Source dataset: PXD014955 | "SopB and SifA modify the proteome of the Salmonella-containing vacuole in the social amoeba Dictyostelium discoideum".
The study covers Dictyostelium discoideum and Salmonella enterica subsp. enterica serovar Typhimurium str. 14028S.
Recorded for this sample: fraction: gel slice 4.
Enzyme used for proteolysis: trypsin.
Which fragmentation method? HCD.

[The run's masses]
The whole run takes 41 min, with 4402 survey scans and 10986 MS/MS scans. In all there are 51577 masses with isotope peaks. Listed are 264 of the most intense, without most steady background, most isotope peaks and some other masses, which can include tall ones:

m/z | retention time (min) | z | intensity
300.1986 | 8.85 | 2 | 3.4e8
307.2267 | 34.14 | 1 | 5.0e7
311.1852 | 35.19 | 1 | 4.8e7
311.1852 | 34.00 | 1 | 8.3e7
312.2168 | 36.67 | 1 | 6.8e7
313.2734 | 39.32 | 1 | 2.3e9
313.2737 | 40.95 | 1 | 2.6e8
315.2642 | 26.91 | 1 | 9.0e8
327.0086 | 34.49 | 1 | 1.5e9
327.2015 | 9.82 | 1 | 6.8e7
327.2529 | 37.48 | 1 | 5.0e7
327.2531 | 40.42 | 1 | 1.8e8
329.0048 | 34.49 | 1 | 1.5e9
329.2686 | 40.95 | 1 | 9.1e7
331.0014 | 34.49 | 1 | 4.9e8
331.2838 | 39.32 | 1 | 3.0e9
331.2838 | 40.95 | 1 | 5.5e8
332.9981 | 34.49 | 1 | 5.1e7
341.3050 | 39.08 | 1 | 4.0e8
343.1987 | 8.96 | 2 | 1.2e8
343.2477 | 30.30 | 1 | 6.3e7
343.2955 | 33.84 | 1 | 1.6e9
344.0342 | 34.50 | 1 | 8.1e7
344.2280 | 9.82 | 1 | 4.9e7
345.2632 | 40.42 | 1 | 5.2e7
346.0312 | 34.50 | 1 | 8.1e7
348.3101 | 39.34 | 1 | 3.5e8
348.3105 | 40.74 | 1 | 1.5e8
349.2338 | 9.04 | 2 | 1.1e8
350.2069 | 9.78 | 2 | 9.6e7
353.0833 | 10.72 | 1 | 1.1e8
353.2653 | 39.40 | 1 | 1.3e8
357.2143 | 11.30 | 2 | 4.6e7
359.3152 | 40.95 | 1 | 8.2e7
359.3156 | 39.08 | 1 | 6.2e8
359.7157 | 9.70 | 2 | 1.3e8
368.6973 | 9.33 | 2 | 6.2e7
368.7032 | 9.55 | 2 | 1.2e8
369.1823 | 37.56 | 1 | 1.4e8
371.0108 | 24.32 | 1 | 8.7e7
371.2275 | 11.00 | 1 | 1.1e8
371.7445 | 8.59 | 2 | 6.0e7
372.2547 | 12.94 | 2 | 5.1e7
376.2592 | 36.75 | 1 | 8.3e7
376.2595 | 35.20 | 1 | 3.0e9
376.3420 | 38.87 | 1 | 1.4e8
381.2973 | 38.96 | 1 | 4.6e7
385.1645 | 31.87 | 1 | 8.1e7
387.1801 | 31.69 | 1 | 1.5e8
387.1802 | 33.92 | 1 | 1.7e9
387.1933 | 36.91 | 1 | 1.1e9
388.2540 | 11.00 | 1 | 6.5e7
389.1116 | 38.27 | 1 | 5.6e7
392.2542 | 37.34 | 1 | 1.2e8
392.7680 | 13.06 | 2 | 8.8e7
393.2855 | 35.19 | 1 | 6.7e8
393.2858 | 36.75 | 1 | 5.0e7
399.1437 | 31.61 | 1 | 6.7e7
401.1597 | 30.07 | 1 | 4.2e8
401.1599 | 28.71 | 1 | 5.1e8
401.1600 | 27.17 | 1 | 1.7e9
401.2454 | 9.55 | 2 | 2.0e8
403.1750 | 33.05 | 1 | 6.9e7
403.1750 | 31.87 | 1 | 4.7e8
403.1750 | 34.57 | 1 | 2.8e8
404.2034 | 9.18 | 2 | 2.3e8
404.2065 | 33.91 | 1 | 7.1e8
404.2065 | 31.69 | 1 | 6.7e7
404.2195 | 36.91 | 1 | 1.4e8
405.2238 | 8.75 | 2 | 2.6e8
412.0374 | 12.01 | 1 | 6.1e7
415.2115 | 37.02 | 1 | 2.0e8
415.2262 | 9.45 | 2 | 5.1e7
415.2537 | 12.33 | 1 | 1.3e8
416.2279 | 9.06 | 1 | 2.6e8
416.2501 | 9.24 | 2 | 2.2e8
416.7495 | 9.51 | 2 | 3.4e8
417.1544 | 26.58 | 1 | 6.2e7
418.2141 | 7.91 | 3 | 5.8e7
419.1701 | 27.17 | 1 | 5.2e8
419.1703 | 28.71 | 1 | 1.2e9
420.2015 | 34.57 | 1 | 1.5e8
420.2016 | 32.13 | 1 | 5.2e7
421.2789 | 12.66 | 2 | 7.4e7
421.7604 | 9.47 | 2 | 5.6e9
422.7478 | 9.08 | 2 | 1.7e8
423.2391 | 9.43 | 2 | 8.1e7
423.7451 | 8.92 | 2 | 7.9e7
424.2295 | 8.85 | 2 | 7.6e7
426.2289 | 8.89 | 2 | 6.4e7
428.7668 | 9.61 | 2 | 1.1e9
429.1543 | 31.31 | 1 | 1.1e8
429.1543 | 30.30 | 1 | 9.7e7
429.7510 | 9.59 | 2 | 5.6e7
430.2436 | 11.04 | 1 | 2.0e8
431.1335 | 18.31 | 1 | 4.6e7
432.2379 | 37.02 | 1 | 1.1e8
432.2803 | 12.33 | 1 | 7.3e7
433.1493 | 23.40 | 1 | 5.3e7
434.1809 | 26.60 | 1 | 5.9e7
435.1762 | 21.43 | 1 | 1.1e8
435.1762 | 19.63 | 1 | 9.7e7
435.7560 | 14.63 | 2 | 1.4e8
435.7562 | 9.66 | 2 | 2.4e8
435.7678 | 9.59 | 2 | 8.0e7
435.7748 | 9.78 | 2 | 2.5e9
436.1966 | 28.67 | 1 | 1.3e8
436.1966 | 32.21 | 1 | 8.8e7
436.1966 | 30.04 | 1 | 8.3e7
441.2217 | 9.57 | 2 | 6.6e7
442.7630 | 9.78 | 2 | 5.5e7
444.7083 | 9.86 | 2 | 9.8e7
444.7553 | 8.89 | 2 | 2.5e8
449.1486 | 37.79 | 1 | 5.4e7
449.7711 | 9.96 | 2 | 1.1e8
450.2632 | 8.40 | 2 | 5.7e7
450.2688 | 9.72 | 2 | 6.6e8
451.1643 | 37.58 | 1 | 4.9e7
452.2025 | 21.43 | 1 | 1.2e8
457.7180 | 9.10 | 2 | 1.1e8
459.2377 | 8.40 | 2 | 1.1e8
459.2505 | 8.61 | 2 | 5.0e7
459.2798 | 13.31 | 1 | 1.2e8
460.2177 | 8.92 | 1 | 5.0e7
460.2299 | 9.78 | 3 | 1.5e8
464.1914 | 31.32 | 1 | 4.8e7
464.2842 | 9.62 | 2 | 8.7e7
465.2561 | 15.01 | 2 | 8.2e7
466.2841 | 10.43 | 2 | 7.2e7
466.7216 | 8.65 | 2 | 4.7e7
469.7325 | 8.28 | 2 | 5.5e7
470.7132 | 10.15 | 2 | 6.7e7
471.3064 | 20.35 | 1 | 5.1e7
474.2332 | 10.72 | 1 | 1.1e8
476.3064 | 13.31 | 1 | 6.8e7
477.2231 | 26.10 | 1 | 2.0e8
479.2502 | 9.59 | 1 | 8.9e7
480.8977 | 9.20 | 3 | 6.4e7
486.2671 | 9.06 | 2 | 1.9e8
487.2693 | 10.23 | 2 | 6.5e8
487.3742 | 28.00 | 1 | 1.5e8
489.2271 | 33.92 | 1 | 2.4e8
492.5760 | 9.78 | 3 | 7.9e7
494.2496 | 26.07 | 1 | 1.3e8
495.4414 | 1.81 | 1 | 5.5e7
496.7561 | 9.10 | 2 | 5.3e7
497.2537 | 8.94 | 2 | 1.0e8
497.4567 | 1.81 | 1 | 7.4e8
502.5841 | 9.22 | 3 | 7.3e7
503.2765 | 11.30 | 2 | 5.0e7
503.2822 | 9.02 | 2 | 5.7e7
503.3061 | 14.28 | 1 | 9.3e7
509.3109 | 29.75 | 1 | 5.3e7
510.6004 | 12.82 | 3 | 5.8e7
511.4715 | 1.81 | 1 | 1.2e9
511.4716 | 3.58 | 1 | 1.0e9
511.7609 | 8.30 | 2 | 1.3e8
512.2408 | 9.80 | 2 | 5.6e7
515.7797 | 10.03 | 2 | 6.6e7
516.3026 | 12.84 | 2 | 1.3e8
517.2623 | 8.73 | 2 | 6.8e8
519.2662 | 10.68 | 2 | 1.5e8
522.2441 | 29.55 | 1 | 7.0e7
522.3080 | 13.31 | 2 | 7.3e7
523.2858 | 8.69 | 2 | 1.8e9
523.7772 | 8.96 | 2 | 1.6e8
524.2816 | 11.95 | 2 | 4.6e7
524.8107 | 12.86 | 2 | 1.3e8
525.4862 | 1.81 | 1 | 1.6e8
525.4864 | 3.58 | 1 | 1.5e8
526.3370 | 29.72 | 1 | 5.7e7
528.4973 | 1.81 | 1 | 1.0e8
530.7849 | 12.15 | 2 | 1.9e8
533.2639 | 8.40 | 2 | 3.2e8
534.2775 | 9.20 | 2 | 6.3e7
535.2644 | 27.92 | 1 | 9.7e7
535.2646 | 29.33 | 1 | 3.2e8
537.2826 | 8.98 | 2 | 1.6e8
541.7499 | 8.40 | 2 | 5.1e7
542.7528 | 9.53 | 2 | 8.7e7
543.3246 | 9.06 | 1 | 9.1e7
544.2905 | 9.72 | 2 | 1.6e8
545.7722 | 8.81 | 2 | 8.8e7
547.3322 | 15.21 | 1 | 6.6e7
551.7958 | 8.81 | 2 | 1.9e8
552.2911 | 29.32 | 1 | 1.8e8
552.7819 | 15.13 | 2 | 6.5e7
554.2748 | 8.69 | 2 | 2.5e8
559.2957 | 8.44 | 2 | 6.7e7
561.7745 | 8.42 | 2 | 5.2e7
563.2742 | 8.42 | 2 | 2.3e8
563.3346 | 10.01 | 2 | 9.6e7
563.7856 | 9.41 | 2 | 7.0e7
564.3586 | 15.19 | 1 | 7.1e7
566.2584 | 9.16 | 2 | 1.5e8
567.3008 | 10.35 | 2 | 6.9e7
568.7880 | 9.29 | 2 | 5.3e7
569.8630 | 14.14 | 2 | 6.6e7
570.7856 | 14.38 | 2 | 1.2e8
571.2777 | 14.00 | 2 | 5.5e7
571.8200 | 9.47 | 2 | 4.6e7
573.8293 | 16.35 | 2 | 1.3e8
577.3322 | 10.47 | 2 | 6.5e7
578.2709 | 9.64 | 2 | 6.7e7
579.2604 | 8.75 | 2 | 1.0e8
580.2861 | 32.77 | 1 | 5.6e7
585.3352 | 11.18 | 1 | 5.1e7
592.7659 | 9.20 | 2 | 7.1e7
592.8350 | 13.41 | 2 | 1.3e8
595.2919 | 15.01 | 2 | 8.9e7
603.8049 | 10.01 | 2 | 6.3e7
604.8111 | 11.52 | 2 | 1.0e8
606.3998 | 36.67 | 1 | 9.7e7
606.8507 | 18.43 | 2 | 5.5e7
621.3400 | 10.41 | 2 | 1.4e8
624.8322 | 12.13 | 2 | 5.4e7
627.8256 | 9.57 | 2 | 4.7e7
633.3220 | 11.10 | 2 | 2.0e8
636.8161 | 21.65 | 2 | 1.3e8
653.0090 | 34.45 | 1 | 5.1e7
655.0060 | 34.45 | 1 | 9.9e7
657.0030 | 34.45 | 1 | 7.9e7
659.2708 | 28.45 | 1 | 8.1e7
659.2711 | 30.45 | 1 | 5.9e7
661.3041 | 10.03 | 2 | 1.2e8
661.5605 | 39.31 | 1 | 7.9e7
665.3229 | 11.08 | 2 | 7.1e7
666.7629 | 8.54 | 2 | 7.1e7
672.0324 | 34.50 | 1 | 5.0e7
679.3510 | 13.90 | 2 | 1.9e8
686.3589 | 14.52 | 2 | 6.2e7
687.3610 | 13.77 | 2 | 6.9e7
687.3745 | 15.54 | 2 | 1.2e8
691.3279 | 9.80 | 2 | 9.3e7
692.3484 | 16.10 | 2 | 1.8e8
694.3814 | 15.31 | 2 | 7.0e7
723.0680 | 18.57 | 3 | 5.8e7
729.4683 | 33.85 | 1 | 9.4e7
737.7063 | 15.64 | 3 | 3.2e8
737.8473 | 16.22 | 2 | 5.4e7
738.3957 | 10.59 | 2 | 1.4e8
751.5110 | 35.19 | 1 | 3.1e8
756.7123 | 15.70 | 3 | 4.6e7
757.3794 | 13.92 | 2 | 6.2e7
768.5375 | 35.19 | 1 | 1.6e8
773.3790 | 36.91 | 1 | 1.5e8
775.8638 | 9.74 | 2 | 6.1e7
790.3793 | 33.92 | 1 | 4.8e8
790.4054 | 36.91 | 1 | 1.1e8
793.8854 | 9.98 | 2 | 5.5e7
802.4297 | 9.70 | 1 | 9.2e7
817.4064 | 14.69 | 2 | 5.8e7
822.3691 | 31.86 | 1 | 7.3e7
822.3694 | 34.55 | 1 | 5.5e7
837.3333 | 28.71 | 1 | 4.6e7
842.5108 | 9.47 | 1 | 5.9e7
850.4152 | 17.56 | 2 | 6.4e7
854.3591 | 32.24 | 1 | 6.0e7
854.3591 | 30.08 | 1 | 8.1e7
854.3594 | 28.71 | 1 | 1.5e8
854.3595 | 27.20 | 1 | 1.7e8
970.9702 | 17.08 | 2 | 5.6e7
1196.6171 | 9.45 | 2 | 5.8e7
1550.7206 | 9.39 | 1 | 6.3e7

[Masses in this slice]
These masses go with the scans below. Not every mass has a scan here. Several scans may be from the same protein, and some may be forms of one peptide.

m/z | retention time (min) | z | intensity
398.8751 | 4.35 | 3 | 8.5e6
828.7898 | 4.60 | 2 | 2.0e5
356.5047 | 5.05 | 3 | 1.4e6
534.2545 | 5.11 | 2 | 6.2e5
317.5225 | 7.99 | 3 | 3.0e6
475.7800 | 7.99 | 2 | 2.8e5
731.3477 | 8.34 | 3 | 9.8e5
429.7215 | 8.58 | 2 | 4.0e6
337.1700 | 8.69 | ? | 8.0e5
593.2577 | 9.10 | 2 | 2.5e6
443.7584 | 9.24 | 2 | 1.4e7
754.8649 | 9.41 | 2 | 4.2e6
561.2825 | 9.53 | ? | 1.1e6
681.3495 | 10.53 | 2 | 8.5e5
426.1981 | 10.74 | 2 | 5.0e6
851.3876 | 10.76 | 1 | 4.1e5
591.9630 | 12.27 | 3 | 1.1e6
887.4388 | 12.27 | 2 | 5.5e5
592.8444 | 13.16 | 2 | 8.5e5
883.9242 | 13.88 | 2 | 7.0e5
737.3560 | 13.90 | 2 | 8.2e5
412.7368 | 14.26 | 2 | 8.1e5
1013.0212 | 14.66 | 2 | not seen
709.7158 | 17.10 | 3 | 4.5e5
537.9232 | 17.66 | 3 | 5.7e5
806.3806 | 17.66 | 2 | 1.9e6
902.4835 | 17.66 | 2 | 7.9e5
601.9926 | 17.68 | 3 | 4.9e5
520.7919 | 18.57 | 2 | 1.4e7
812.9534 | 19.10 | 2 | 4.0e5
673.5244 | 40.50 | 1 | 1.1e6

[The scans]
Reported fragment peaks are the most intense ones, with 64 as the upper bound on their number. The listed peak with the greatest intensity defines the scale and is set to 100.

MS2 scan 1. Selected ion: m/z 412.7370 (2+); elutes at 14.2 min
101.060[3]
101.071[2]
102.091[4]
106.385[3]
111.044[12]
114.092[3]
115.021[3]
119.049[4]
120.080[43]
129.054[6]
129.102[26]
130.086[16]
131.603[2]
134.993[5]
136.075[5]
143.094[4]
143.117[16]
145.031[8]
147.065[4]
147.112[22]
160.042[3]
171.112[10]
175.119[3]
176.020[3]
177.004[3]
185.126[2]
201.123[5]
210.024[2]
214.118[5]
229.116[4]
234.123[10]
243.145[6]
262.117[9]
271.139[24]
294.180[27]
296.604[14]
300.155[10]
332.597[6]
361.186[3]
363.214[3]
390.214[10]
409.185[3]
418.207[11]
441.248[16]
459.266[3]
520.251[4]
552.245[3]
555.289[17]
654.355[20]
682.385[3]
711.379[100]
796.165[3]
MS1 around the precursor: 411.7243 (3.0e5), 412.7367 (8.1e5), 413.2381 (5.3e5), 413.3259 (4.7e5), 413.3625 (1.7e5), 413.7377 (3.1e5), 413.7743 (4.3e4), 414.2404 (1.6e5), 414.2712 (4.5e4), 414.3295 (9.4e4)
Candidates, best first:
1) LGVNFFK	secure
Peaks accounted for:
m/z 147.112: y1
m/z 294.180: y2
m/z 441.248: y3
m/z 555.289: y4
m/z 654.355: y5
m/z 711.379: y6
m/z 171.112: b2
m/z 129.102: y1-H2O
m/z 130.086: y1-NH3
m/z 143.117: a2
m/z 214.118: internal VN
m/z 234.123: internal NF-CO
m/z 262.117: internal NF
m/z 271.139: internal GVN
m/z 361.186: internal VNF
m/z 409.185: internal NFF
m/z 418.207: internal GVNF
m/z 120.080: immonium F

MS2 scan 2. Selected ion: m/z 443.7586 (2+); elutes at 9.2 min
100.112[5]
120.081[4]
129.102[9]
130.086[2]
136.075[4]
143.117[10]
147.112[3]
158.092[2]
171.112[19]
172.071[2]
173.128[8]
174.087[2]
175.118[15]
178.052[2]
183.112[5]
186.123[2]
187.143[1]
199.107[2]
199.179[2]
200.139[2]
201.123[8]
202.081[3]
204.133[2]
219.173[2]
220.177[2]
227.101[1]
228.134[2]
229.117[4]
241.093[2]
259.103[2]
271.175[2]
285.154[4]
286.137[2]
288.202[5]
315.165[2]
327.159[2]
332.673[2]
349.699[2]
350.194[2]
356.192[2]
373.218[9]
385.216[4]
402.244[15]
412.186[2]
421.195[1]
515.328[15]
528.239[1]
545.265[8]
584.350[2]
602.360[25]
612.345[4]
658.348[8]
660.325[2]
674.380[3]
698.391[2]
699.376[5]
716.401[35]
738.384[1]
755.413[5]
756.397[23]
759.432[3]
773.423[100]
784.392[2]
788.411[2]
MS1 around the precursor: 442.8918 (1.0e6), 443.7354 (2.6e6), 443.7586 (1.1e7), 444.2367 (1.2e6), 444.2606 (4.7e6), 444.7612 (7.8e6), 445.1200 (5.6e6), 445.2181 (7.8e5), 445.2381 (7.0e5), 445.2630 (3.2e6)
Candidates, best first:
1) IGNSLNLR	secure
Peaks accounted for:
m/z 175.118: y1
m/z 288.202: y2
m/z 402.244: y3
m/z 515.328: y4
m/z 602.360: y5
m/z 716.401: y6
m/z 773.423: y7
m/z 171.112: b2
m/z 285.154: b3
m/z 158.092: y1-NH3
m/z 271.175: y2-NH3
m/z 385.216: y3-NH3
m/z 584.350: y5-H2O
m/z 698.391: y6-H2O
m/z 699.376: y6-NH3
m/z 349.699: y6-H2O^2+
m/z 350.194: y6-NH3^2+
m/z 755.413: y7-H2O
m/z 756.397: y7-NH3
m/z 143.117: a2
m/z 172.071: internal GN
m/z 173.128: internal SL-CO
m/z 174.087: internal NS-CO
m/z 183.112: internal SL-H2O
m/z 200.139: internal LN-CO
m/z 201.123: internal SL
m/z 202.081: internal NS
m/z 228.134: internal LN
m/z 241.093: internal GNS-H2O
m/z 259.103: internal GNS
m/z 315.165: internal NSL

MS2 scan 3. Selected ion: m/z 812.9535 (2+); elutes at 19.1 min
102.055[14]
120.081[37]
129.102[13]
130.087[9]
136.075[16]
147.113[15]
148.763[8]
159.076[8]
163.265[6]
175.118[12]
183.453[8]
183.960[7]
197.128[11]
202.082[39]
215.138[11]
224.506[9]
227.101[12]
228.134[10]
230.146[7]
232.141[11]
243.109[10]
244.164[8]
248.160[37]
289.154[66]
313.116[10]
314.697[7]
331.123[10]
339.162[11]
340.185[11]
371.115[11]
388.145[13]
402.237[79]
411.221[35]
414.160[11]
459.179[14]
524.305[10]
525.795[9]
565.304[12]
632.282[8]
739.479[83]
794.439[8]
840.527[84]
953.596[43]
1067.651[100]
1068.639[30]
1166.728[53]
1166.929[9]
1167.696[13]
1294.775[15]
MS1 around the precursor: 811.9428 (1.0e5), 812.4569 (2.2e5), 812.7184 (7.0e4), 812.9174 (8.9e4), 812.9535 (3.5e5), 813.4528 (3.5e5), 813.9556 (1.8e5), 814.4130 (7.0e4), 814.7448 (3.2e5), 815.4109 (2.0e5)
Candidates, best first:
1) NSEGAVNLTPVLAALR	secure
Peaks accounted for:
m/z 175.118: y1
m/z 739.479: y7
m/z 840.527: y8
m/z 953.596: y9
m/z 1067.651: y10
m/z 1166.728: y11
m/z 1294.775: y13
m/z 202.082: b2
m/z 331.123: b3
m/z 388.145: b4
m/z 459.179: b5
m/z 313.116: b3-H2O
m/z 371.115: b4-NH3
m/z 197.128: internal PV
m/z 215.138: internal LT
m/z 228.134: internal NL
m/z 102.055: immonium E

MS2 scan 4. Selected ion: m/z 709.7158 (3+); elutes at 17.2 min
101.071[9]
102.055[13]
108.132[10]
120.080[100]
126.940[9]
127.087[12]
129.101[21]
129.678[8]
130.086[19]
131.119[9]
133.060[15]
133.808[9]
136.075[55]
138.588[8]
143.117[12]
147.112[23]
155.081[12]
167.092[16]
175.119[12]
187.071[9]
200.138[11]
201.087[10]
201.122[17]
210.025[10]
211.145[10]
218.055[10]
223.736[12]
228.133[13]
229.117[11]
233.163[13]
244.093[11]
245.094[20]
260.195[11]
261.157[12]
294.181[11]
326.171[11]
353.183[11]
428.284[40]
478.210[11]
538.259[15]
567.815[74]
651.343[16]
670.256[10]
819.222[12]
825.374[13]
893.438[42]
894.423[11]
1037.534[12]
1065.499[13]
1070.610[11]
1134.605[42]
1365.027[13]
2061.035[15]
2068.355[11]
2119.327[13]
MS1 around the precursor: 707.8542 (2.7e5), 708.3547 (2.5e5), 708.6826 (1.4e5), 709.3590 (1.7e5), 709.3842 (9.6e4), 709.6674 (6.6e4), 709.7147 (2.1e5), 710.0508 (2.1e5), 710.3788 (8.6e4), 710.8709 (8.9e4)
Candidates, best first:
1) AHTIDINQVPM[Oxidation]YSIVPAIK isolated at M+1	probable
Peaks accounted for:
m/z 147.112: y1
m/z 260.195: y2
m/z 428.284: y4
m/z 1134.605: y10
m/z 567.815: y10^2+
m/z 538.259: b5
m/z 651.343: b6
m/z 326.171: b6^2+
m/z 893.438: b8
m/z 129.101: y1-H2O
m/z 130.086: y1-NH3
m/z 1070.610: y10-CH4SO
m/z 101.071: immonium Q
m/z 136.075: immonium Y

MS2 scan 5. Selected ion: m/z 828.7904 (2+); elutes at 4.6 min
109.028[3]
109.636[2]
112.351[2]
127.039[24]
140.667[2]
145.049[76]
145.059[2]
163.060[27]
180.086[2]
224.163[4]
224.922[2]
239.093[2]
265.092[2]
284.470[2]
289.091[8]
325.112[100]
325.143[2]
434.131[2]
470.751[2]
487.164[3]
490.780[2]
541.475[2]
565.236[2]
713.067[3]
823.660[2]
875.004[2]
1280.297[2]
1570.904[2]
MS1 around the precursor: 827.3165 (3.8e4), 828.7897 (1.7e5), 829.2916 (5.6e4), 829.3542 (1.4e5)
Candidates, best first: unknown

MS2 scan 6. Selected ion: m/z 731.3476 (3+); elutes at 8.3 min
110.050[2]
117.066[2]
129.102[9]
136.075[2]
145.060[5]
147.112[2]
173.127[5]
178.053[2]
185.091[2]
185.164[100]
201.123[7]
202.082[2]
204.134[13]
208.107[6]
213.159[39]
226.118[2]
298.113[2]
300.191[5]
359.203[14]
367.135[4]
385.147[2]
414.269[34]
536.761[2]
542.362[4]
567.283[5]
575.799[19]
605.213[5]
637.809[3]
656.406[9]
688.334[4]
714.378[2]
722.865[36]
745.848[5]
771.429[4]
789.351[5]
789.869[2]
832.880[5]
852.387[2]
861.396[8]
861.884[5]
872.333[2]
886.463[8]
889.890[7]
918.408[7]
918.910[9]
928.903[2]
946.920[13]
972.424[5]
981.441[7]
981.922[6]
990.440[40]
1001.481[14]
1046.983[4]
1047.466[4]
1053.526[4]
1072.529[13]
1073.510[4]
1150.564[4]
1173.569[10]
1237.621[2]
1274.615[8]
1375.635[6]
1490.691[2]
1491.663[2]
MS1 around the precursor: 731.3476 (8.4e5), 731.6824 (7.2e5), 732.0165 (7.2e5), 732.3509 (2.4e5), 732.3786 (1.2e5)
Candidates, best first:
1) VLSGGGGSSDTTTADDDNKPIGK	secure
Peaks accounted for:
m/z 147.112: y1
m/z 204.134: y2
m/z 414.269: y4
m/z 542.362: y5
m/z 656.406: y6
m/z 771.429: y7
m/z 886.463: y8
m/z 1001.481: y9
m/z 1072.529: y10
m/z 536.761: y10^2+
m/z 1173.569: y11
m/z 1274.615: y12
m/z 637.809: y12^2+
m/z 688.334: y13^2+
m/z 1490.691: y14
m/z 745.848: y14^2+
m/z 832.880: y16^2+
m/z 861.396: y17^2+
m/z 946.920: y20^2+
m/z 990.440: y21^2+
m/z 1046.983: y22^2+
m/z 213.159: b2
m/z 300.191: b3
m/z 918.408: b11
m/z 889.890: b19^2+
m/z 129.102: y1-H2O
m/z 852.387: y17-H2O^2+
m/z 981.441: y21-H2O^2+
m/z 981.922: y21-NH3^2+
m/z 185.164: a2
m/z 117.066: internal SG-CO
m/z 145.060: internal SG
m/z 173.127: internal LS-CO
m/z 201.123: internal LS
m/z 202.082: internal SGG

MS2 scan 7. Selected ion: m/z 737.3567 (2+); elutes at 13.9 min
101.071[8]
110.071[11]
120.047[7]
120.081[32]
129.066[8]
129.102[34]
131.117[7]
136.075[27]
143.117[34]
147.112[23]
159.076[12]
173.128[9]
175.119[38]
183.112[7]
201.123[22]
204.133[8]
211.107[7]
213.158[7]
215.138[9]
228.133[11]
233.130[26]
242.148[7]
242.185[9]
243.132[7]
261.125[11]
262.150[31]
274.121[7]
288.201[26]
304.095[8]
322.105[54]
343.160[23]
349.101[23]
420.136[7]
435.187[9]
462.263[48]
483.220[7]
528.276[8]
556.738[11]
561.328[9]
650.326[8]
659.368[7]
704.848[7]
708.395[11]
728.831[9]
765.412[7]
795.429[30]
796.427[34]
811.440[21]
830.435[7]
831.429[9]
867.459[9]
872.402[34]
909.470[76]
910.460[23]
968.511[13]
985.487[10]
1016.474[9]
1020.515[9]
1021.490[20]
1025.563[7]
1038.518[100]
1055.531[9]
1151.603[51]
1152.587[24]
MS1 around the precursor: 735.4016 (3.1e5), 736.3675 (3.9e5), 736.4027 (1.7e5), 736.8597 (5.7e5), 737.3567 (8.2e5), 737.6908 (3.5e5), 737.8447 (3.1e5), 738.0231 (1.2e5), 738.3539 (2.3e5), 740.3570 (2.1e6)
Candidates, best first:
1) SSM[Oxidation]IENSFVSLSR isolated at M+1	secure
Peaks accounted for:
m/z 175.119: y1
m/z 262.150: y2
m/z 462.263: y4
m/z 561.328: y5
m/z 708.395: y6
m/z 795.429: y7
m/z 909.470: y8
m/z 1038.518: y9
m/z 1151.603: y10
m/z 322.105: b3
m/z 435.187: b4
m/z 1020.515: y9-H2O
m/z 1021.490: y9-NH3
m/z 304.095: b3-H2O
m/z 704.848: parent-CH4SO^2+
m/z 173.128: internal SL-CO
m/z 183.112: internal SL-H2O
m/z 201.123: internal SL
m/z 215.138: internal IE-CO
m/z 233.130: internal M[Oxidation]I-CO
m/z 243.132: internal IE
m/z 261.125: internal M[Oxidation]I
m/z 120.081: immonium F
m/z 796.427: y7 iso1

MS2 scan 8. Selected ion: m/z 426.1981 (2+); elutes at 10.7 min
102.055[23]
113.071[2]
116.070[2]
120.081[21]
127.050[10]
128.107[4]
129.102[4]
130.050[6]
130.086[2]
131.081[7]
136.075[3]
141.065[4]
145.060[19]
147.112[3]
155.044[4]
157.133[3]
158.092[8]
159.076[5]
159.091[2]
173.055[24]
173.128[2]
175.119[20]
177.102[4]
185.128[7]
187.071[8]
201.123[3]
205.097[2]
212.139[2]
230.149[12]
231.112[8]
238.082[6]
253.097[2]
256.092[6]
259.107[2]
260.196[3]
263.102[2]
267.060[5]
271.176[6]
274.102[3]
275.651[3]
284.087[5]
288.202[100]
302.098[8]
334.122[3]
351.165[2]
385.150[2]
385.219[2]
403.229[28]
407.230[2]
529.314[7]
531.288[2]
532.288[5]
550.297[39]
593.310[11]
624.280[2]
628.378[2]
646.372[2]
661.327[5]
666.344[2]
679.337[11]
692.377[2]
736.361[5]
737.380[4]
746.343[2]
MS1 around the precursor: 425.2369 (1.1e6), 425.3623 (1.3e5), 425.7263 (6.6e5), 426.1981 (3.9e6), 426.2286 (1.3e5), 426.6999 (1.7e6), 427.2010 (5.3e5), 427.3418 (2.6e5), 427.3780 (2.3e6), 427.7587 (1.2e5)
Candidates, best first:
1) DGEFDLR	secure
Peaks accounted for:
m/z 175.119: y1
m/z 288.202: y2
m/z 403.229: y3
m/z 550.297: y4
m/z 275.651: y4^2+
m/z 679.337: y5
m/z 736.361: y6
m/z 173.055: b2
m/z 302.098: b3
m/z 158.092: y1-NH3
m/z 271.176: y2-NH3
m/z 385.219: y3-H2O
m/z 532.288: y4-H2O
m/z 661.327: y5-H2O
m/z 155.044: b2-H2O
m/z 284.087: b3-H2O
m/z 145.060: a2
m/z 274.102: a3
m/z 159.076: internal GE-CO
m/z 187.071: internal GE
m/z 263.102: internal FD
m/z 102.055: immonium E
m/z 120.081: immonium F

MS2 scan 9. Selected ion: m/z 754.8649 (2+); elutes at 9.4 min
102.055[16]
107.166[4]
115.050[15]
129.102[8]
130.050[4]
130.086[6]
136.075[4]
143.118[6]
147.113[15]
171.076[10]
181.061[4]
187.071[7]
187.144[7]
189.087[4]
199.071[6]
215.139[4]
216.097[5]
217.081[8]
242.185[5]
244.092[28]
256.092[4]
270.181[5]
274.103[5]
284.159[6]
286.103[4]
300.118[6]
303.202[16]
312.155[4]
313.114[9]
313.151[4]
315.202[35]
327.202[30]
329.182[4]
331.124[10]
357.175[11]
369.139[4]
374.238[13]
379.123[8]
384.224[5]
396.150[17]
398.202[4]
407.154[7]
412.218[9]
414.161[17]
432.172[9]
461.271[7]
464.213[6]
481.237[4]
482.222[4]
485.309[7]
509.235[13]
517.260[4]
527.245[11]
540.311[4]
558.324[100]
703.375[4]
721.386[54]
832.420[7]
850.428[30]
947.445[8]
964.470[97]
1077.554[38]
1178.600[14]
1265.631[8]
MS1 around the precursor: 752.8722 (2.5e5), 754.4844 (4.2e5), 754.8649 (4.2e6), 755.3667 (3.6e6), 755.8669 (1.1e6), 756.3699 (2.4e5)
Candidates, best first:
1) GGESTINEYPSAGVK	secure
Peaks accounted for:
m/z 147.113: y1
m/z 303.202: y3
m/z 374.238: y4
m/z 461.271: y5
m/z 558.324: y6
m/z 721.386: y7
m/z 850.428: y8
m/z 964.470: y9
m/z 1077.554: y10
m/z 1178.600: y11
m/z 1265.631: y12
m/z 115.050: b2
m/z 244.092: b3
m/z 331.124: b4
m/z 432.172: b5
m/z 129.102: y1-H2O
m/z 130.086: y1-NH3
m/z 540.311: y6-H2O
m/z 703.375: y7-H2O
m/z 832.420: y8-H2O
m/z 947.445: y9-NH3
m/z 313.114: b4-H2O
m/z 414.161: b5-H2O
m/z 527.245: b6-H2O
m/z 216.097: a3
m/z 171.076: internal ST-H2O
m/z 187.071: internal GE
m/z 187.144: internal TI-CO
m/z 189.087: internal ST
m/z 199.071: internal ES-H2O
m/z 215.139: internal TI
m/z 217.081: internal ES
m/z 256.092: internal GES-H2O
m/z 274.103: internal GES
m/z 313.151: internal PSAG
m/z 329.182: internal TIN
m/z 357.175: internal INE
m/z 407.154: internal NEY
m/z 412.218: internal PSAGV
m/z 102.055: immonium E
m/z 136.075: immonium Y

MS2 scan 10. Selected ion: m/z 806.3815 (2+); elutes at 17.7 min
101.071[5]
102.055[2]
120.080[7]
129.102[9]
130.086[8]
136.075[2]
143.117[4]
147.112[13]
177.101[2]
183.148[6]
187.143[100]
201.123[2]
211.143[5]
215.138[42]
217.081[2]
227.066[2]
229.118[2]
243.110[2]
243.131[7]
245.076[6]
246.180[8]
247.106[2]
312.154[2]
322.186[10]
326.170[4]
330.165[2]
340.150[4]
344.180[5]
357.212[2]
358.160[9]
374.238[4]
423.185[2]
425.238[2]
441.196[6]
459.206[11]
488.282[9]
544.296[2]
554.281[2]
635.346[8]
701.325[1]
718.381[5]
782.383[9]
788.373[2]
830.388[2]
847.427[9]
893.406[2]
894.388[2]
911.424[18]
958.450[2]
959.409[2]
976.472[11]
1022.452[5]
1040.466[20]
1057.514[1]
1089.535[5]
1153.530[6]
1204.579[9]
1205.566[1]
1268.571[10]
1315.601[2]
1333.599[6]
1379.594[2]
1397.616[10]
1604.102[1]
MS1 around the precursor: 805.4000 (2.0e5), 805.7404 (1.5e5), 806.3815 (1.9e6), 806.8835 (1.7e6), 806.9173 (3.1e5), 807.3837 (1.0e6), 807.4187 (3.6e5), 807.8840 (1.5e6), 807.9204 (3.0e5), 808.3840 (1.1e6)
Candidates, best first:
1) TLEDLEEM[Oxidation]FNQVK	secure
Peaks accounted for:
m/z 147.112: y1
m/z 246.180: y2
m/z 374.238: y3
m/z 488.282: y4
m/z 635.346: y5
m/z 782.383: y6
m/z 911.424: y7
m/z 1040.466: y8
m/z 1268.571: y10
m/z 1397.616: y11
m/z 215.138: b2
m/z 344.180: b3
m/z 459.206: b4
m/z 701.325: b6
m/z 129.102: y1-H2O
m/z 130.086: y1-NH3
m/z 357.212: y3-NH3
m/z 718.381: y6-CH4SO
m/z 847.427: y7-CH4SO
m/z 893.406: y7-H2O
m/z 894.388: y7-NH3
m/z 976.472: y8-CH4SO
m/z 1022.452: y8-H2O
m/z 1204.579: y10-CH4SO
m/z 1379.594: y11-H2O
m/z 326.170: b3-H2O
m/z 441.196: b4-H2O
m/z 554.281: b5-H2O
m/z 959.409: b8-H2O
m/z 187.143: a2
m/z 201.123: internal DL-CO
m/z 217.081: internal ED-CO
m/z 227.066: internal ED-H2O
m/z 229.118: internal DL
m/z 243.110: internal NQ
m/z 243.131: internal LE
m/z 245.076: internal ED
m/z 340.150: internal LED-H2O
m/z 358.160: internal LED
m/z 101.071: immonium Q
m/z 102.055: immonium E
m/z 120.080: immonium F

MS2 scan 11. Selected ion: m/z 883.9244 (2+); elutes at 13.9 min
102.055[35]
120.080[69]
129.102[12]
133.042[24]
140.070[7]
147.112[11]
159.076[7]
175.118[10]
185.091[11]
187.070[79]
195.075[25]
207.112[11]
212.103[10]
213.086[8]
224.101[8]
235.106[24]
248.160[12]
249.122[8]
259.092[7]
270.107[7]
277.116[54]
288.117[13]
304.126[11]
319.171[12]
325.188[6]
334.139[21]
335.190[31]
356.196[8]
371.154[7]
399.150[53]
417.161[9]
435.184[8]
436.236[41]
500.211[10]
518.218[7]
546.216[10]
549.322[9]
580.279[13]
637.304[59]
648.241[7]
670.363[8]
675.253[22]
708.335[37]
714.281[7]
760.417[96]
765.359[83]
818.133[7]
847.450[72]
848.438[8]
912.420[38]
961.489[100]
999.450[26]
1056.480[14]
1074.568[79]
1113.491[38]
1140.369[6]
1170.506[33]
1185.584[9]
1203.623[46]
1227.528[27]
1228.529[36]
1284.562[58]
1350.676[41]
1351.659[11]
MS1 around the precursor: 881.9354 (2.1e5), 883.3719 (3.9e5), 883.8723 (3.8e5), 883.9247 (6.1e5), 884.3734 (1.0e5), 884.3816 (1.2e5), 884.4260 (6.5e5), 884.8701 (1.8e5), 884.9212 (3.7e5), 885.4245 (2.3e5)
Candidates, best first:
1) ETGEFELNSPNLTSTK	secure
Peaks accounted for:
m/z 147.112: y1
m/z 248.160: y2
m/z 335.190: y3
m/z 436.236: y4
m/z 549.322: y5
m/z 760.417: y7
m/z 847.450: y8
m/z 961.489: y9
m/z 1074.568: y10
m/z 1203.623: y11
m/z 1350.676: y12
m/z 288.117: b3
m/z 417.161: b4
m/z 129.102: y1-H2O
m/z 1185.584: y11-H2O
m/z 213.086: b2-H2O
m/z 270.107: b3-H2O
m/z 399.150: b4-H2O
m/z 546.216: b5-H2O
m/z 675.253: b6-H2O
m/z 102.055: a1
m/z 159.076: internal TG
m/z 185.091: internal SP
m/z 187.070: internal GE
m/z 212.103: internal PN
m/z 249.122: internal EF-CO
m/z 277.116: internal EF
m/z 334.139: internal GEF
m/z 435.184: internal TGEF
m/z 120.080: immonium F

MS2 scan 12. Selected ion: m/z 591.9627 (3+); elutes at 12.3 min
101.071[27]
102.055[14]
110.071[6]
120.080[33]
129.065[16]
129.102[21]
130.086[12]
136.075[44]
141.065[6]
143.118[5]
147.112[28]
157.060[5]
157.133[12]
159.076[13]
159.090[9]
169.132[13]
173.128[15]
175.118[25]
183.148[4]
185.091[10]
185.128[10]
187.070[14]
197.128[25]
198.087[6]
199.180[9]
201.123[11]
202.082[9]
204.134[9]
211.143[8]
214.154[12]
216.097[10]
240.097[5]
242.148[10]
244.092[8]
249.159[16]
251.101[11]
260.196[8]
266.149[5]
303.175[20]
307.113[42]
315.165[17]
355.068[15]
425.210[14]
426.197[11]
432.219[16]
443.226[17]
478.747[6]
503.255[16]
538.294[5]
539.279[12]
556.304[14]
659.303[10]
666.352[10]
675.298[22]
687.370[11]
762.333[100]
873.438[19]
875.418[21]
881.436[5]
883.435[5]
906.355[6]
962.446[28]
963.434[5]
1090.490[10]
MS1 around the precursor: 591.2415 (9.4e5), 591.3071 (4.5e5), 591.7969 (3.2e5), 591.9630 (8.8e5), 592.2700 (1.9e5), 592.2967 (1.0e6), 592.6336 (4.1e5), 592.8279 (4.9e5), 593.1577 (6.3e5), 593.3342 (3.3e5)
Candidates, best first:
1) QISNLQQSISD[Carbamidomethyl]AEQR	probable
Peaks accounted for:
m/z 175.118: y1
m/z 303.175: y2
m/z 432.219: y3
m/z 503.255: y4
m/z 675.298: y5
m/z 762.333: y6
m/z 875.418: y7
m/z 962.446: y8
m/z 1090.490: y9
m/z 242.148: b2
m/z 443.226: b4
m/z 556.304: b5
m/z 425.210: b4-H2O
m/z 426.197: b4-NH3
m/z 538.294: b5-H2O
m/z 539.279: b5-NH3
m/z 666.352: b6-H2O
m/z 881.436: b8-H2O
m/z 101.071: a1
m/z 214.154: a2
m/z 315.165: internal ISN
m/z 102.055: immonium E

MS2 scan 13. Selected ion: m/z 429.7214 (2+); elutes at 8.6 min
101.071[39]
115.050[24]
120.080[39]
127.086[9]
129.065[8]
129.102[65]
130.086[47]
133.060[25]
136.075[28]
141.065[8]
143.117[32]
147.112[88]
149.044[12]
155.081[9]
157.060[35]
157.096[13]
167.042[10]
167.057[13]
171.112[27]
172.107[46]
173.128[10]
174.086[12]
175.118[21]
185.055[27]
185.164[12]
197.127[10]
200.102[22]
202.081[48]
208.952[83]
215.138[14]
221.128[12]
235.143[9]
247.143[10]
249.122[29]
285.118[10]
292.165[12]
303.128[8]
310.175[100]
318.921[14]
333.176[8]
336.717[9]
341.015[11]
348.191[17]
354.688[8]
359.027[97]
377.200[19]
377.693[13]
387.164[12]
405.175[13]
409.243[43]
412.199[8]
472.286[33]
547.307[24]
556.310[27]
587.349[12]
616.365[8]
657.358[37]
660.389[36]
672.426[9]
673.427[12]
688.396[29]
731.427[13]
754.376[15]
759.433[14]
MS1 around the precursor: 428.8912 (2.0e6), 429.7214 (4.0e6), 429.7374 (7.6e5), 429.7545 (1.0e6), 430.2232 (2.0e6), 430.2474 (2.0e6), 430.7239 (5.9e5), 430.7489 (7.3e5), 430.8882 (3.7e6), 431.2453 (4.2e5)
Candidates, best first:
1) SNTFVYK	secure
Peaks accounted for:
m/z 147.112: y1
m/z 310.175: y2
m/z 409.243: y3
m/z 556.310: y4
m/z 657.358: y5
m/z 202.081: b2
m/z 303.128: b3
m/z 129.102: y1-H2O
m/z 130.086: y1-NH3
m/z 292.165: y2-H2O
m/z 754.376: y6-NH3
m/z 377.200: y6-H2O^2+
m/z 377.693: y6-NH3^2+
m/z 185.055: b2-NH3
m/z 285.118: b3-H2O
m/z 174.086: a2
m/z 348.191: internal TFV
m/z 120.080: immonium F
m/z 136.075: immonium Y

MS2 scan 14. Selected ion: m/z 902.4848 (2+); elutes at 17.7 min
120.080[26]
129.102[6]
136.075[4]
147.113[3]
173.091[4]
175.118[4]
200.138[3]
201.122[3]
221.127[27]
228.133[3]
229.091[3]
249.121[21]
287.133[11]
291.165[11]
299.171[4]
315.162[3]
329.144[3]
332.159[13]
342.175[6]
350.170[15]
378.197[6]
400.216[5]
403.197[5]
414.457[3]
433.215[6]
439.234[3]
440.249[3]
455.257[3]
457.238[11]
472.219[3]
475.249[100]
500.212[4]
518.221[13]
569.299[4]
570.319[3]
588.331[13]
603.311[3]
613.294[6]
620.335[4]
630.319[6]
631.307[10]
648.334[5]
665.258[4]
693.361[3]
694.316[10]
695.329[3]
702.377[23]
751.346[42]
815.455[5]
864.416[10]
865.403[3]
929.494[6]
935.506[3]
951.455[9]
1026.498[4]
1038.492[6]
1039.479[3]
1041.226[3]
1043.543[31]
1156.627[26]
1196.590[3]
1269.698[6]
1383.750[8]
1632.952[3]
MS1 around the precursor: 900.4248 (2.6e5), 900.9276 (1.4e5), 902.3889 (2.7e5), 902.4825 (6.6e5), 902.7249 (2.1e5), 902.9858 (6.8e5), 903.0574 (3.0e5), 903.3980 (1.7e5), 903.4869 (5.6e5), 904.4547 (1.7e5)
Candidates, best first:
1) TFTANLINNINLPSGSK	secure
Peaks accounted for:
m/z 147.113: y1
m/z 291.165: y3
m/z 378.197: y4
m/z 475.249: y5
m/z 588.331: y6
m/z 702.377: y7
m/z 815.455: y8
m/z 929.494: y9
m/z 1043.543: y10
m/z 1156.627: y11
m/z 1269.698: y12
m/z 1383.750: y13
m/z 249.121: b2
m/z 350.170: b3
m/z 648.334: b6
m/z 129.102: y1-H2O
m/z 457.238: y5-H2O
m/z 570.319: y6-H2O
m/z 332.159: b3-H2O
m/z 403.197: b4-H2O
m/z 518.221: b5-NH3
m/z 630.319: b6-H2O
m/z 631.307: b6-NH3
m/z 221.127: a2
m/z 620.335: a6
m/z 173.091: internal TA
m/z 200.138: internal NL-CO
m/z 228.133: internal NL
m/z 229.091: internal NN
m/z 287.133: internal TAN
m/z 299.171: internal ANL
m/z 329.144: internal PSGS
m/z 342.175: internal INN
m/z 400.216: internal TANL
m/z 455.257: internal NLIN
m/z 120.080: immonium F

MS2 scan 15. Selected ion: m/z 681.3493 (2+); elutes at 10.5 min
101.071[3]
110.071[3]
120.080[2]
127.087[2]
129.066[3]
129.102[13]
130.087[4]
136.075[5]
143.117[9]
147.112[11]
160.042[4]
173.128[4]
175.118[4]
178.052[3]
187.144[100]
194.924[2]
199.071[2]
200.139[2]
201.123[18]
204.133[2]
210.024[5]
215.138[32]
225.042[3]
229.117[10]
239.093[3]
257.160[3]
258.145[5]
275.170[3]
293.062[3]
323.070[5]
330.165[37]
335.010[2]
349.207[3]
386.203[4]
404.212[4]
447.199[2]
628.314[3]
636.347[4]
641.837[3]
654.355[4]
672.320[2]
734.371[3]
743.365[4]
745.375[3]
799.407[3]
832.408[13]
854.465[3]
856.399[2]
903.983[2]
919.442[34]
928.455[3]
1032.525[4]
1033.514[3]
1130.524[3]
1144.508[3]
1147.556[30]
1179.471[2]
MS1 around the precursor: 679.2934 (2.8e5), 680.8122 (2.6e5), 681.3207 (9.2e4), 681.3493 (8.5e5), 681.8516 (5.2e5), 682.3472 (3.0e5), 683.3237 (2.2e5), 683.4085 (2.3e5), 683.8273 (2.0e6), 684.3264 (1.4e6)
Candidates, best first:
1) TLDLSSNNLEQK	secure
Peaks accounted for:
m/z 147.112: y1
m/z 275.170: y2
m/z 404.212: y3
m/z 745.375: y6
m/z 832.408: y7
m/z 919.442: y8
m/z 1032.525: y9
m/z 1147.556: y10
m/z 215.138: b2
m/z 330.165: b3
m/z 129.102: y1-H2O
m/z 130.087: y1-NH3
m/z 257.160: y2-H2O
m/z 258.145: y2-NH3
m/z 386.203: y3-H2O
m/z 1130.524: y10-NH3
m/z 187.144: a2
m/z 173.128: internal LS-CO
m/z 201.123: internal LS
m/z 229.117: internal LD
m/z 101.071: immonium Q

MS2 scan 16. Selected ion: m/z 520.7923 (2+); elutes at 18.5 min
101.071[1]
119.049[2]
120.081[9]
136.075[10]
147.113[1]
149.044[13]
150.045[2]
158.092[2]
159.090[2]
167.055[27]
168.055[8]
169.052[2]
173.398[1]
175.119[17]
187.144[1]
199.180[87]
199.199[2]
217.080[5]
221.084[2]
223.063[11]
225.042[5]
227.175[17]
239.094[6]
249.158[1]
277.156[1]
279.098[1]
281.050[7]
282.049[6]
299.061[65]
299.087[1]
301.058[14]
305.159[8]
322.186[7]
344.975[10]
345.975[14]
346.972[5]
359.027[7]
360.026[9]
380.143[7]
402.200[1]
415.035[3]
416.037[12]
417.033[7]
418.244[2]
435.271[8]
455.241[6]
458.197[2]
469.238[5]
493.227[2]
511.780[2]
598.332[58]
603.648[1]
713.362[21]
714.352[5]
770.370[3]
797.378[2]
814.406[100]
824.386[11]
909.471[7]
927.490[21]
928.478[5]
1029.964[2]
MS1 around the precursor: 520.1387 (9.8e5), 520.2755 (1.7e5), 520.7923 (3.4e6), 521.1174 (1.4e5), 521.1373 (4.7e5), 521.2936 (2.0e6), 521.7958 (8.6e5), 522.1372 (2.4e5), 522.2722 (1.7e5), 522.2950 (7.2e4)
Candidates, best first:
1) LITDYLFR	favoured
2) LLTDYLFR	outside chance
These differ only by I and L, which have the same mass.
Peaks accounted for (top candidate):
m/z 175.119: y1
m/z 322.186: y2
m/z 435.271: y3
m/z 598.332: y4
m/z 713.362: y5
m/z 814.406: y6
m/z 927.490: y7
m/z 227.175: b2
m/z 158.092: y1-NH3
m/z 305.159: y2-NH3
m/z 418.244: y3-NH3
m/z 797.378: y6-NH3
m/z 909.471: y7-H2O
m/z 455.241: y7-H2O^2+
m/z 199.180: a2
m/z 217.080: internal TD
m/z 249.158: internal YL-CO
m/z 277.156: internal YL
m/z 279.098: internal DY
m/z 380.143: internal TDY
m/z 493.227: internal ITDY
m/z 120.081: immonium F
m/z 136.075: immonium Y

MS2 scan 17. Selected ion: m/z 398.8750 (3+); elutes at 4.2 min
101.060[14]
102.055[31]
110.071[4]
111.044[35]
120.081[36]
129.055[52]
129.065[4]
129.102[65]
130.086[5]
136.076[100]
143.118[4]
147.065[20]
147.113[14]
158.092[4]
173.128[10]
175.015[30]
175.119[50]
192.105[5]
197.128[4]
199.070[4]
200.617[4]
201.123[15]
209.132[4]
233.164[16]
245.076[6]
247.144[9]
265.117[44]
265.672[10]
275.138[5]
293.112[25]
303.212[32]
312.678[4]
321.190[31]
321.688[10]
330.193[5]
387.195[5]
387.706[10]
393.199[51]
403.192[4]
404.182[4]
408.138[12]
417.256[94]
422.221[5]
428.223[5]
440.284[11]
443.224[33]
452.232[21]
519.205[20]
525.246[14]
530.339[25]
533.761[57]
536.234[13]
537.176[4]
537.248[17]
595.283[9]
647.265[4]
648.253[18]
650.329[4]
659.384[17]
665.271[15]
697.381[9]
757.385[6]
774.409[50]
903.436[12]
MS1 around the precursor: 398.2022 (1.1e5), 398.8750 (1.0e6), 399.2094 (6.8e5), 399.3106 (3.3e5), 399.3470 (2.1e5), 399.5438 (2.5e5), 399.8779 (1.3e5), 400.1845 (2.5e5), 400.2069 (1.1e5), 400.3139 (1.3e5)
Candidates, best first:
1) KYEDEINKR	secure
Peaks accounted for:
m/z 175.119: y1
m/z 303.212: y2
m/z 417.256: y3
m/z 209.132: y3^2+
m/z 530.339: y4
m/z 265.672: y4^2+
m/z 659.384: y5
m/z 330.193: y5^2+
m/z 774.409: y6
m/z 387.706: y6^2+
m/z 903.436: y7
m/z 452.232: y7^2+
m/z 533.761: y8^2+
m/z 536.234: b4
m/z 665.271: b5
m/z 158.092: y1-NH3
m/z 200.617: y3-NH3^2+
m/z 321.190: y5-H2O^2+
m/z 321.688: y5-NH3^2+
m/z 757.385: y6-NH3
m/z 443.224: y7-H2O^2+
m/z 525.246: y8-NH3^2+
m/z 275.138: b2-NH3
m/z 403.192: b3-H2O
m/z 404.182: b3-NH3
m/z 519.205: b4-NH3
m/z 647.265: b5-H2O
m/z 648.253: b5-NH3
m/z 393.199: parent-NH3^3+
m/z 245.076: internal ED
m/z 265.117: internal YE-CO
m/z 293.112: internal YE
m/z 408.138: internal YED
m/z 102.055: immonium E
m/z 136.076: immonium Y

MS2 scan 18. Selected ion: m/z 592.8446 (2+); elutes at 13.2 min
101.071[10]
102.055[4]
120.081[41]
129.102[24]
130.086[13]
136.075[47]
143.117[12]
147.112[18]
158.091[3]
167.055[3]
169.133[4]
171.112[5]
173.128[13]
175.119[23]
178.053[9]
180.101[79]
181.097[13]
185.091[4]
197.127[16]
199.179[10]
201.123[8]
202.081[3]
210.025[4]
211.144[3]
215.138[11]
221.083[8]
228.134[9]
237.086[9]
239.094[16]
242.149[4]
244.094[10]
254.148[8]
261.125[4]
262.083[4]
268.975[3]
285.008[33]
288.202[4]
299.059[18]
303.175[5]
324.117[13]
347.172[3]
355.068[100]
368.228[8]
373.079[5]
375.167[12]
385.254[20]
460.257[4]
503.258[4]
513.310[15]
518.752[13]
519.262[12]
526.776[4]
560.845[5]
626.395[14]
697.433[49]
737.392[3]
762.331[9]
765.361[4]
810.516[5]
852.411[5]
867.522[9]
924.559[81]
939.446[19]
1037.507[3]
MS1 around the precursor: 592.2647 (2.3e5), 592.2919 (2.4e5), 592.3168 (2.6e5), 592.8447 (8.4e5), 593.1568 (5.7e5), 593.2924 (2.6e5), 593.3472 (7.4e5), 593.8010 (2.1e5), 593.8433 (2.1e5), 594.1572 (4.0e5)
Candidates, best first:
1) LM[Oxidation]GGIAIQPLR	secure
Peaks accounted for:
m/z 175.119: y1
m/z 288.202: y2
m/z 385.254: y3
m/z 513.310: y4
m/z 626.395: y5
m/z 697.433: y6
m/z 810.516: y7
m/z 924.559: y9
m/z 261.125: b2
m/z 375.167: b4
m/z 158.091: y1-NH3
m/z 368.228: y3-NH3
m/z 197.127: b2-CH4SO
m/z 254.148: b3-CH4SO
m/z 347.172: a4
m/z 560.845: parent-CH4SO^2+
m/z 228.134: internal GGI
m/z 242.149: internal GIA
m/z 262.083: internal M[Oxidation]GG
m/z 101.071: immonium Q

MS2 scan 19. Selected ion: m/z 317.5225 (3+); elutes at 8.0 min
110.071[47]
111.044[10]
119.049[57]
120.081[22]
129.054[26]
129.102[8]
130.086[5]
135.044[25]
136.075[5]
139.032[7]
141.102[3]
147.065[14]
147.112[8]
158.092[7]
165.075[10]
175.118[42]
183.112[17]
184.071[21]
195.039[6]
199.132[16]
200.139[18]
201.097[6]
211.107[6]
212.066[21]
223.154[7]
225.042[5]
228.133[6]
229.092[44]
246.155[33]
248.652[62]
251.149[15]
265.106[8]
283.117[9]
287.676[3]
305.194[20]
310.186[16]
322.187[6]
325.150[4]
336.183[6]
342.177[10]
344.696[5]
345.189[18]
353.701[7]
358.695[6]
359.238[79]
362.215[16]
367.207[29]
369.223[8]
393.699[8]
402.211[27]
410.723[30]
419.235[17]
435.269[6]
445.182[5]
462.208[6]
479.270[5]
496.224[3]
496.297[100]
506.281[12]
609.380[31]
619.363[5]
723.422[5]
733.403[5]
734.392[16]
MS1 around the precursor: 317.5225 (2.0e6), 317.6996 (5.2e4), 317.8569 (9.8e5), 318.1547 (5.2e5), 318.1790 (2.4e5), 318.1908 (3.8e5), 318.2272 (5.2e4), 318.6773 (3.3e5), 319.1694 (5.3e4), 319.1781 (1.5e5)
Candidates, best first:
1) LNNLHLAR	secure
Peaks accounted for:
m/z 175.118: y1
m/z 246.155: y2
m/z 359.238: y3
m/z 496.297: y4
m/z 248.652: y4^2+
m/z 609.380: y5
m/z 305.194: y5^2+
m/z 723.422: y6
m/z 362.215: y6^2+
m/z 419.235: y7^2+
m/z 228.133: b2
m/z 342.177: b3
m/z 158.092: y1-NH3
m/z 479.270: y4-NH3
m/z 353.701: y6-NH3^2+
m/z 410.723: y7-NH3^2+
m/z 211.107: b2-NH3
m/z 325.150: b3-NH3
m/z 200.139: a2
m/z 201.097: internal NN-CO
m/z 223.154: internal LH-CO
m/z 229.092: internal NN
m/z 251.149: internal LH
m/z 322.187: internal HLA
m/z 435.269: internal LHLA
m/z 110.071: immonium H

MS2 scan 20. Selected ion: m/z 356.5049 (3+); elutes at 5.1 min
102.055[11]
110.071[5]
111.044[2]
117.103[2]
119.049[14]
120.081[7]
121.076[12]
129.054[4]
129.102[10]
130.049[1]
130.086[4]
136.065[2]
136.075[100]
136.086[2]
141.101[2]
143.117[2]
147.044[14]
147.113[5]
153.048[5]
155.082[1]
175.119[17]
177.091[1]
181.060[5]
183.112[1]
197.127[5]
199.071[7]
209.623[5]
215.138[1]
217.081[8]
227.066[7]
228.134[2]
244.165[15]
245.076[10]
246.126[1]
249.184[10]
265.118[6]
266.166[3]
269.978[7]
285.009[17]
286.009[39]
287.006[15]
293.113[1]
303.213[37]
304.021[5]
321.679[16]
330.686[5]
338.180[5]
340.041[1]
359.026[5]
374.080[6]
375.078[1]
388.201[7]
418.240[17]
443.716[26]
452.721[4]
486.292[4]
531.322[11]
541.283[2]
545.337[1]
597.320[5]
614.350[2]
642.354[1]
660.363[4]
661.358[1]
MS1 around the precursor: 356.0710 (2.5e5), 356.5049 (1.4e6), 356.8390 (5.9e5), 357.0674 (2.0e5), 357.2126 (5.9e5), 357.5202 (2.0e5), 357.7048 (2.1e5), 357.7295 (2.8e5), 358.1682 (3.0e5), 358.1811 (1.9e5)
Candidates, best first:
1) YEDEIN[Deamidated]KR	secure
Peaks accounted for:
m/z 175.119: y1
m/z 303.213: y2
m/z 418.240: y3
m/z 209.623: y3^2+
m/z 531.322: y4
m/z 266.166: y4^2+
m/z 660.363: y5
m/z 330.686: y5^2+
m/z 388.201: y6^2+
m/z 452.721: y7^2+
m/z 293.113: b2
m/z 642.354: y5-H2O
m/z 321.679: y5-H2O^2+
m/z 443.716: y7-H2O^2+
m/z 265.118: a2
m/z 217.081: internal ED-CO
m/z 227.066: internal ED-H2O
m/z 245.076: internal ED
m/z 102.055: immonium E
m/z 136.075: immonium Y

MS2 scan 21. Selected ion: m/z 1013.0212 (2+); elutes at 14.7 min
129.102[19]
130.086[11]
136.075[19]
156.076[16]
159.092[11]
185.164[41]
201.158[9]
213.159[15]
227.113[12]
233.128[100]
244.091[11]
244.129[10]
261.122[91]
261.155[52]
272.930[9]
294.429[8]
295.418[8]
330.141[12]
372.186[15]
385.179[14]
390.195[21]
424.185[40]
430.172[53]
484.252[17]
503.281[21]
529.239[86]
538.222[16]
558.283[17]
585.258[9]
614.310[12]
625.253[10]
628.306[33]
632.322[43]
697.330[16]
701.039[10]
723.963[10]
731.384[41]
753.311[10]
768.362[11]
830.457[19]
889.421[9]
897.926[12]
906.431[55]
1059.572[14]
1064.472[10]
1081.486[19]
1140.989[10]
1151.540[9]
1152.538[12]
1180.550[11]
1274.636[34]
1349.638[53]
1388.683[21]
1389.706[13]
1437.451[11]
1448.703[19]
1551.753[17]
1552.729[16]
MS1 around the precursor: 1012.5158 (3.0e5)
Candidates, best first:
1) IVPYYNSQTQVVEIENK isolated at M+1	secure
Peaks accounted for:
m/z 261.155: y2
m/z 390.195: y3
m/z 503.281: y4
m/z 632.322: y5
m/z 731.384: y6
m/z 830.457: y7
m/z 1059.572: y9
m/z 1274.636: y11
m/z 1388.683: y12
m/z 1551.753: y13
m/z 906.431: y15^2+
m/z 213.159: b2
m/z 129.102: y1-H2O
m/z 130.086: y1-NH3
m/z 244.129: y2-NH3
m/z 372.186: y3-H2O
m/z 614.310: y5-H2O
m/z 897.926: y15-NH3^2+
m/z 185.164: a2
m/z 330.141: internal NSQ
m/z 424.185: internal PYY
m/z 538.222: internal PYYN
m/z 625.253: internal PYYNS
m/z 753.311: internal PYYNSQ
m/z 136.075: immonium Y

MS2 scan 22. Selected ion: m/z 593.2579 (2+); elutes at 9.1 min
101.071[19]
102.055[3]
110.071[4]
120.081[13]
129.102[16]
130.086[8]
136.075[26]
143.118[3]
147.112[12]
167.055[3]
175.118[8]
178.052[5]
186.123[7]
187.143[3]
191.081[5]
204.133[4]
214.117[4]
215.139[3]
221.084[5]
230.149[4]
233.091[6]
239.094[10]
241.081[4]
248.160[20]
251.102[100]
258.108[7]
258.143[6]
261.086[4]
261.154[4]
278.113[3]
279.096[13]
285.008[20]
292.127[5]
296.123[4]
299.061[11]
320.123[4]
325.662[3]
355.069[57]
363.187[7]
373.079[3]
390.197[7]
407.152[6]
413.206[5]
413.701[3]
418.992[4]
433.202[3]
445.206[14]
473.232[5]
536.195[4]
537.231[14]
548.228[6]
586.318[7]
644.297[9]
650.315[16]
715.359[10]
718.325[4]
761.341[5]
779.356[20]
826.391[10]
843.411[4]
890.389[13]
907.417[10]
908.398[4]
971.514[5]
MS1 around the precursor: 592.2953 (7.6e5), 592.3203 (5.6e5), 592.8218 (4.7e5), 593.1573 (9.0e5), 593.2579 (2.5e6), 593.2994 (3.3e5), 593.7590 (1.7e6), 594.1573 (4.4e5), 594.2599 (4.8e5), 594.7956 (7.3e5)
Candidates, best first:
1) DYQELM[Oxidation]NT[Formyl]K	uncertain
Peaks accounted for:
m/z 147.112: y1
m/z 390.197: y3
m/z 537.231: y4
m/z 650.315: y5
m/z 325.662: y5^2+
m/z 779.356: y6
m/z 907.417: y7
m/z 279.096: b2
m/z 407.152: b3
m/z 536.195: b4
m/z 129.102: y1-H2O
m/z 130.086: y1-NH3
m/z 258.143: y2-H2O
m/z 473.232: y4-CH4SO
m/z 586.318: y5-CH4SO
m/z 715.359: y6-CH4SO
m/z 761.341: y6-H2O
m/z 843.411: y7-CH4SO
m/z 890.389: y7-NH3
m/z 445.206: y7-H2O^2+
m/z 261.086: b2-H2O
m/z 251.102: a2
m/z 258.108: internal QE
m/z 292.127: internal YQ
m/z 101.071: immonium Q
m/z 102.055: immonium E
m/z 136.075: immonium Y

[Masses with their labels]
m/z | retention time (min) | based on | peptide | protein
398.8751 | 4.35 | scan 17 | KYEDEINKR | KRT1 of Homo sapiens (or a close relative), a contaminant
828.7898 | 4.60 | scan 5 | unknown | -
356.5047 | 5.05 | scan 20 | YEDEIN[Deamidated]KR | KRT1 of Homo sapiens (or a close relative), a contaminant
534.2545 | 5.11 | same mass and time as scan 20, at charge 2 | YEDEIN[Deamidated]KR | KRT1 of Homo sapiens (or a close relative), a contaminant
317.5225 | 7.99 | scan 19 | LNNLHLAR | Uncharacterized protein (Q54FB1)
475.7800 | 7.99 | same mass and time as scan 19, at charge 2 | LNNLHLAR | Uncharacterized protein (Q54FB1)
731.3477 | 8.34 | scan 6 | VLSGGGGSSDTTTADDDNKPIGK | acox1
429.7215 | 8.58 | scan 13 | SNTFVYK | Uncharacterized protein (Q54FB1)
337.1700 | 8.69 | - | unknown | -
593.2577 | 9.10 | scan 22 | DYQELM[Oxidation]NT[Formyl]K (uncertain) | KRT1 of Homo sapiens (or a close relative), a contaminant, if the peptide is right
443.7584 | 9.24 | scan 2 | IGNSLNLR | Uncharacterized protein (Q54FB1)
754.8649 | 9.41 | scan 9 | GGESTINEYPSAGVK | Uncharacterized protein (Q54FB1)
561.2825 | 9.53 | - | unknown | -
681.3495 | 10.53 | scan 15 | TLDLSSNNLEQK | Leucine-rich repeat-containing protein (Q54B43)
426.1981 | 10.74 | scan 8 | DGEFDLR | Uncharacterized protein (Q54FB1)
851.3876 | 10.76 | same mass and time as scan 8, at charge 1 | DGEFDLR | Uncharacterized protein (Q54FB1)
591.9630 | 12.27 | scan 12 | QISNLQQSISD[Carbamidomethyl]AEQR | KRT1 of Homo sapiens (or a close relative), a contaminant
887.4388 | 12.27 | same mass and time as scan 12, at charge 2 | QISNLQQSISD[Carbamidomethyl]AEQR | KRT1 of Homo sapiens (or a close relative), a contaminant
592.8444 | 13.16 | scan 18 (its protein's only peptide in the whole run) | LM[Oxidation]GGIAIQPLR | phosphoglycerate mutase (2,3-diphosphoglycerate-dependent) (Q86HD1) (rests on one peptide)
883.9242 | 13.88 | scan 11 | ETGEFELNSPNLTSTK | acox1
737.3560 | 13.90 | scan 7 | SSM[Oxidation]IENSFVSLSR isolated at M+1 | acox1
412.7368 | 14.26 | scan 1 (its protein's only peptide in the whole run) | LGVNFFK | IPT/TIG domain-containing protein (Q54T73) (rests on one peptide)
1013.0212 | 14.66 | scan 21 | IVPYYNSQTQVVEIENK isolated at M+1 | Uncharacterized protein (Q54FB1)
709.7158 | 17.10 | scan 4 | AHTIDINQVPM[Oxidation]YSIVPAIK isolated at M+1 | Uncharacterized protein (Q54FB1)
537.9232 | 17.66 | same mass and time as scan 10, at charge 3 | TLEDLEEM[Oxidation]FNQVK | Uncharacterized protein (Q54FB1)
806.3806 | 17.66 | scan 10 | TLEDLEEM[Oxidation]FNQVK | Uncharacterized protein (Q54FB1)
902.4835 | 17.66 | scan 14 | TFTANLINNINLPSGSK | Uncharacterized protein (Q54FB1)
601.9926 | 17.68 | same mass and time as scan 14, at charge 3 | TFTANLINNINLPSGSK | Uncharacterized protein (Q54FB1)
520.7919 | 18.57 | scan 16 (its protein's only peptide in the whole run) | LITDYLFR (I or L uncertain) | D2 (or a close relative) (rests on one peptide)
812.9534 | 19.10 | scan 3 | NSEGAVNLTPVLAALR | Leucine-rich repeat-containing protein (Q54B43)
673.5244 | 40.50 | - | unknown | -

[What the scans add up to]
- Scans 2, 4, 8, 9, 10, 13, 14, 19 and 21: 9 peptides of Uncharacterized protein (DDB_G0290959, Q54FB1). These scans cover residues 174-190, 245-252, 423-439, 445-451, 463-494, 584-606 and 608-614 of its 651 residues.
- Scans 3 and 15: 2 peptides of Leucine-rich repeat-containing protein (DDB_G0293920, Q54B43). These scans cover residues 193-208 and 453-464 of its 861 residues.
- Scans 6, 7 and 11: 3 peptides of Peroxisomal acyl-coenzyme A oxidase 1 (acox1, Q54GQ6). These scans cover residues 167-182, 297-309 and 458-480 of its 700 residues.
- Scans 12, 17 and 20: 3 peptides of Keratin, type II cytoskeletal 1 (KRT1, P04264, Homo sapiens), a common contaminant. These scans cover residues 269-277 and 418-432 of its 644 residues. Scan 22 may belong here too.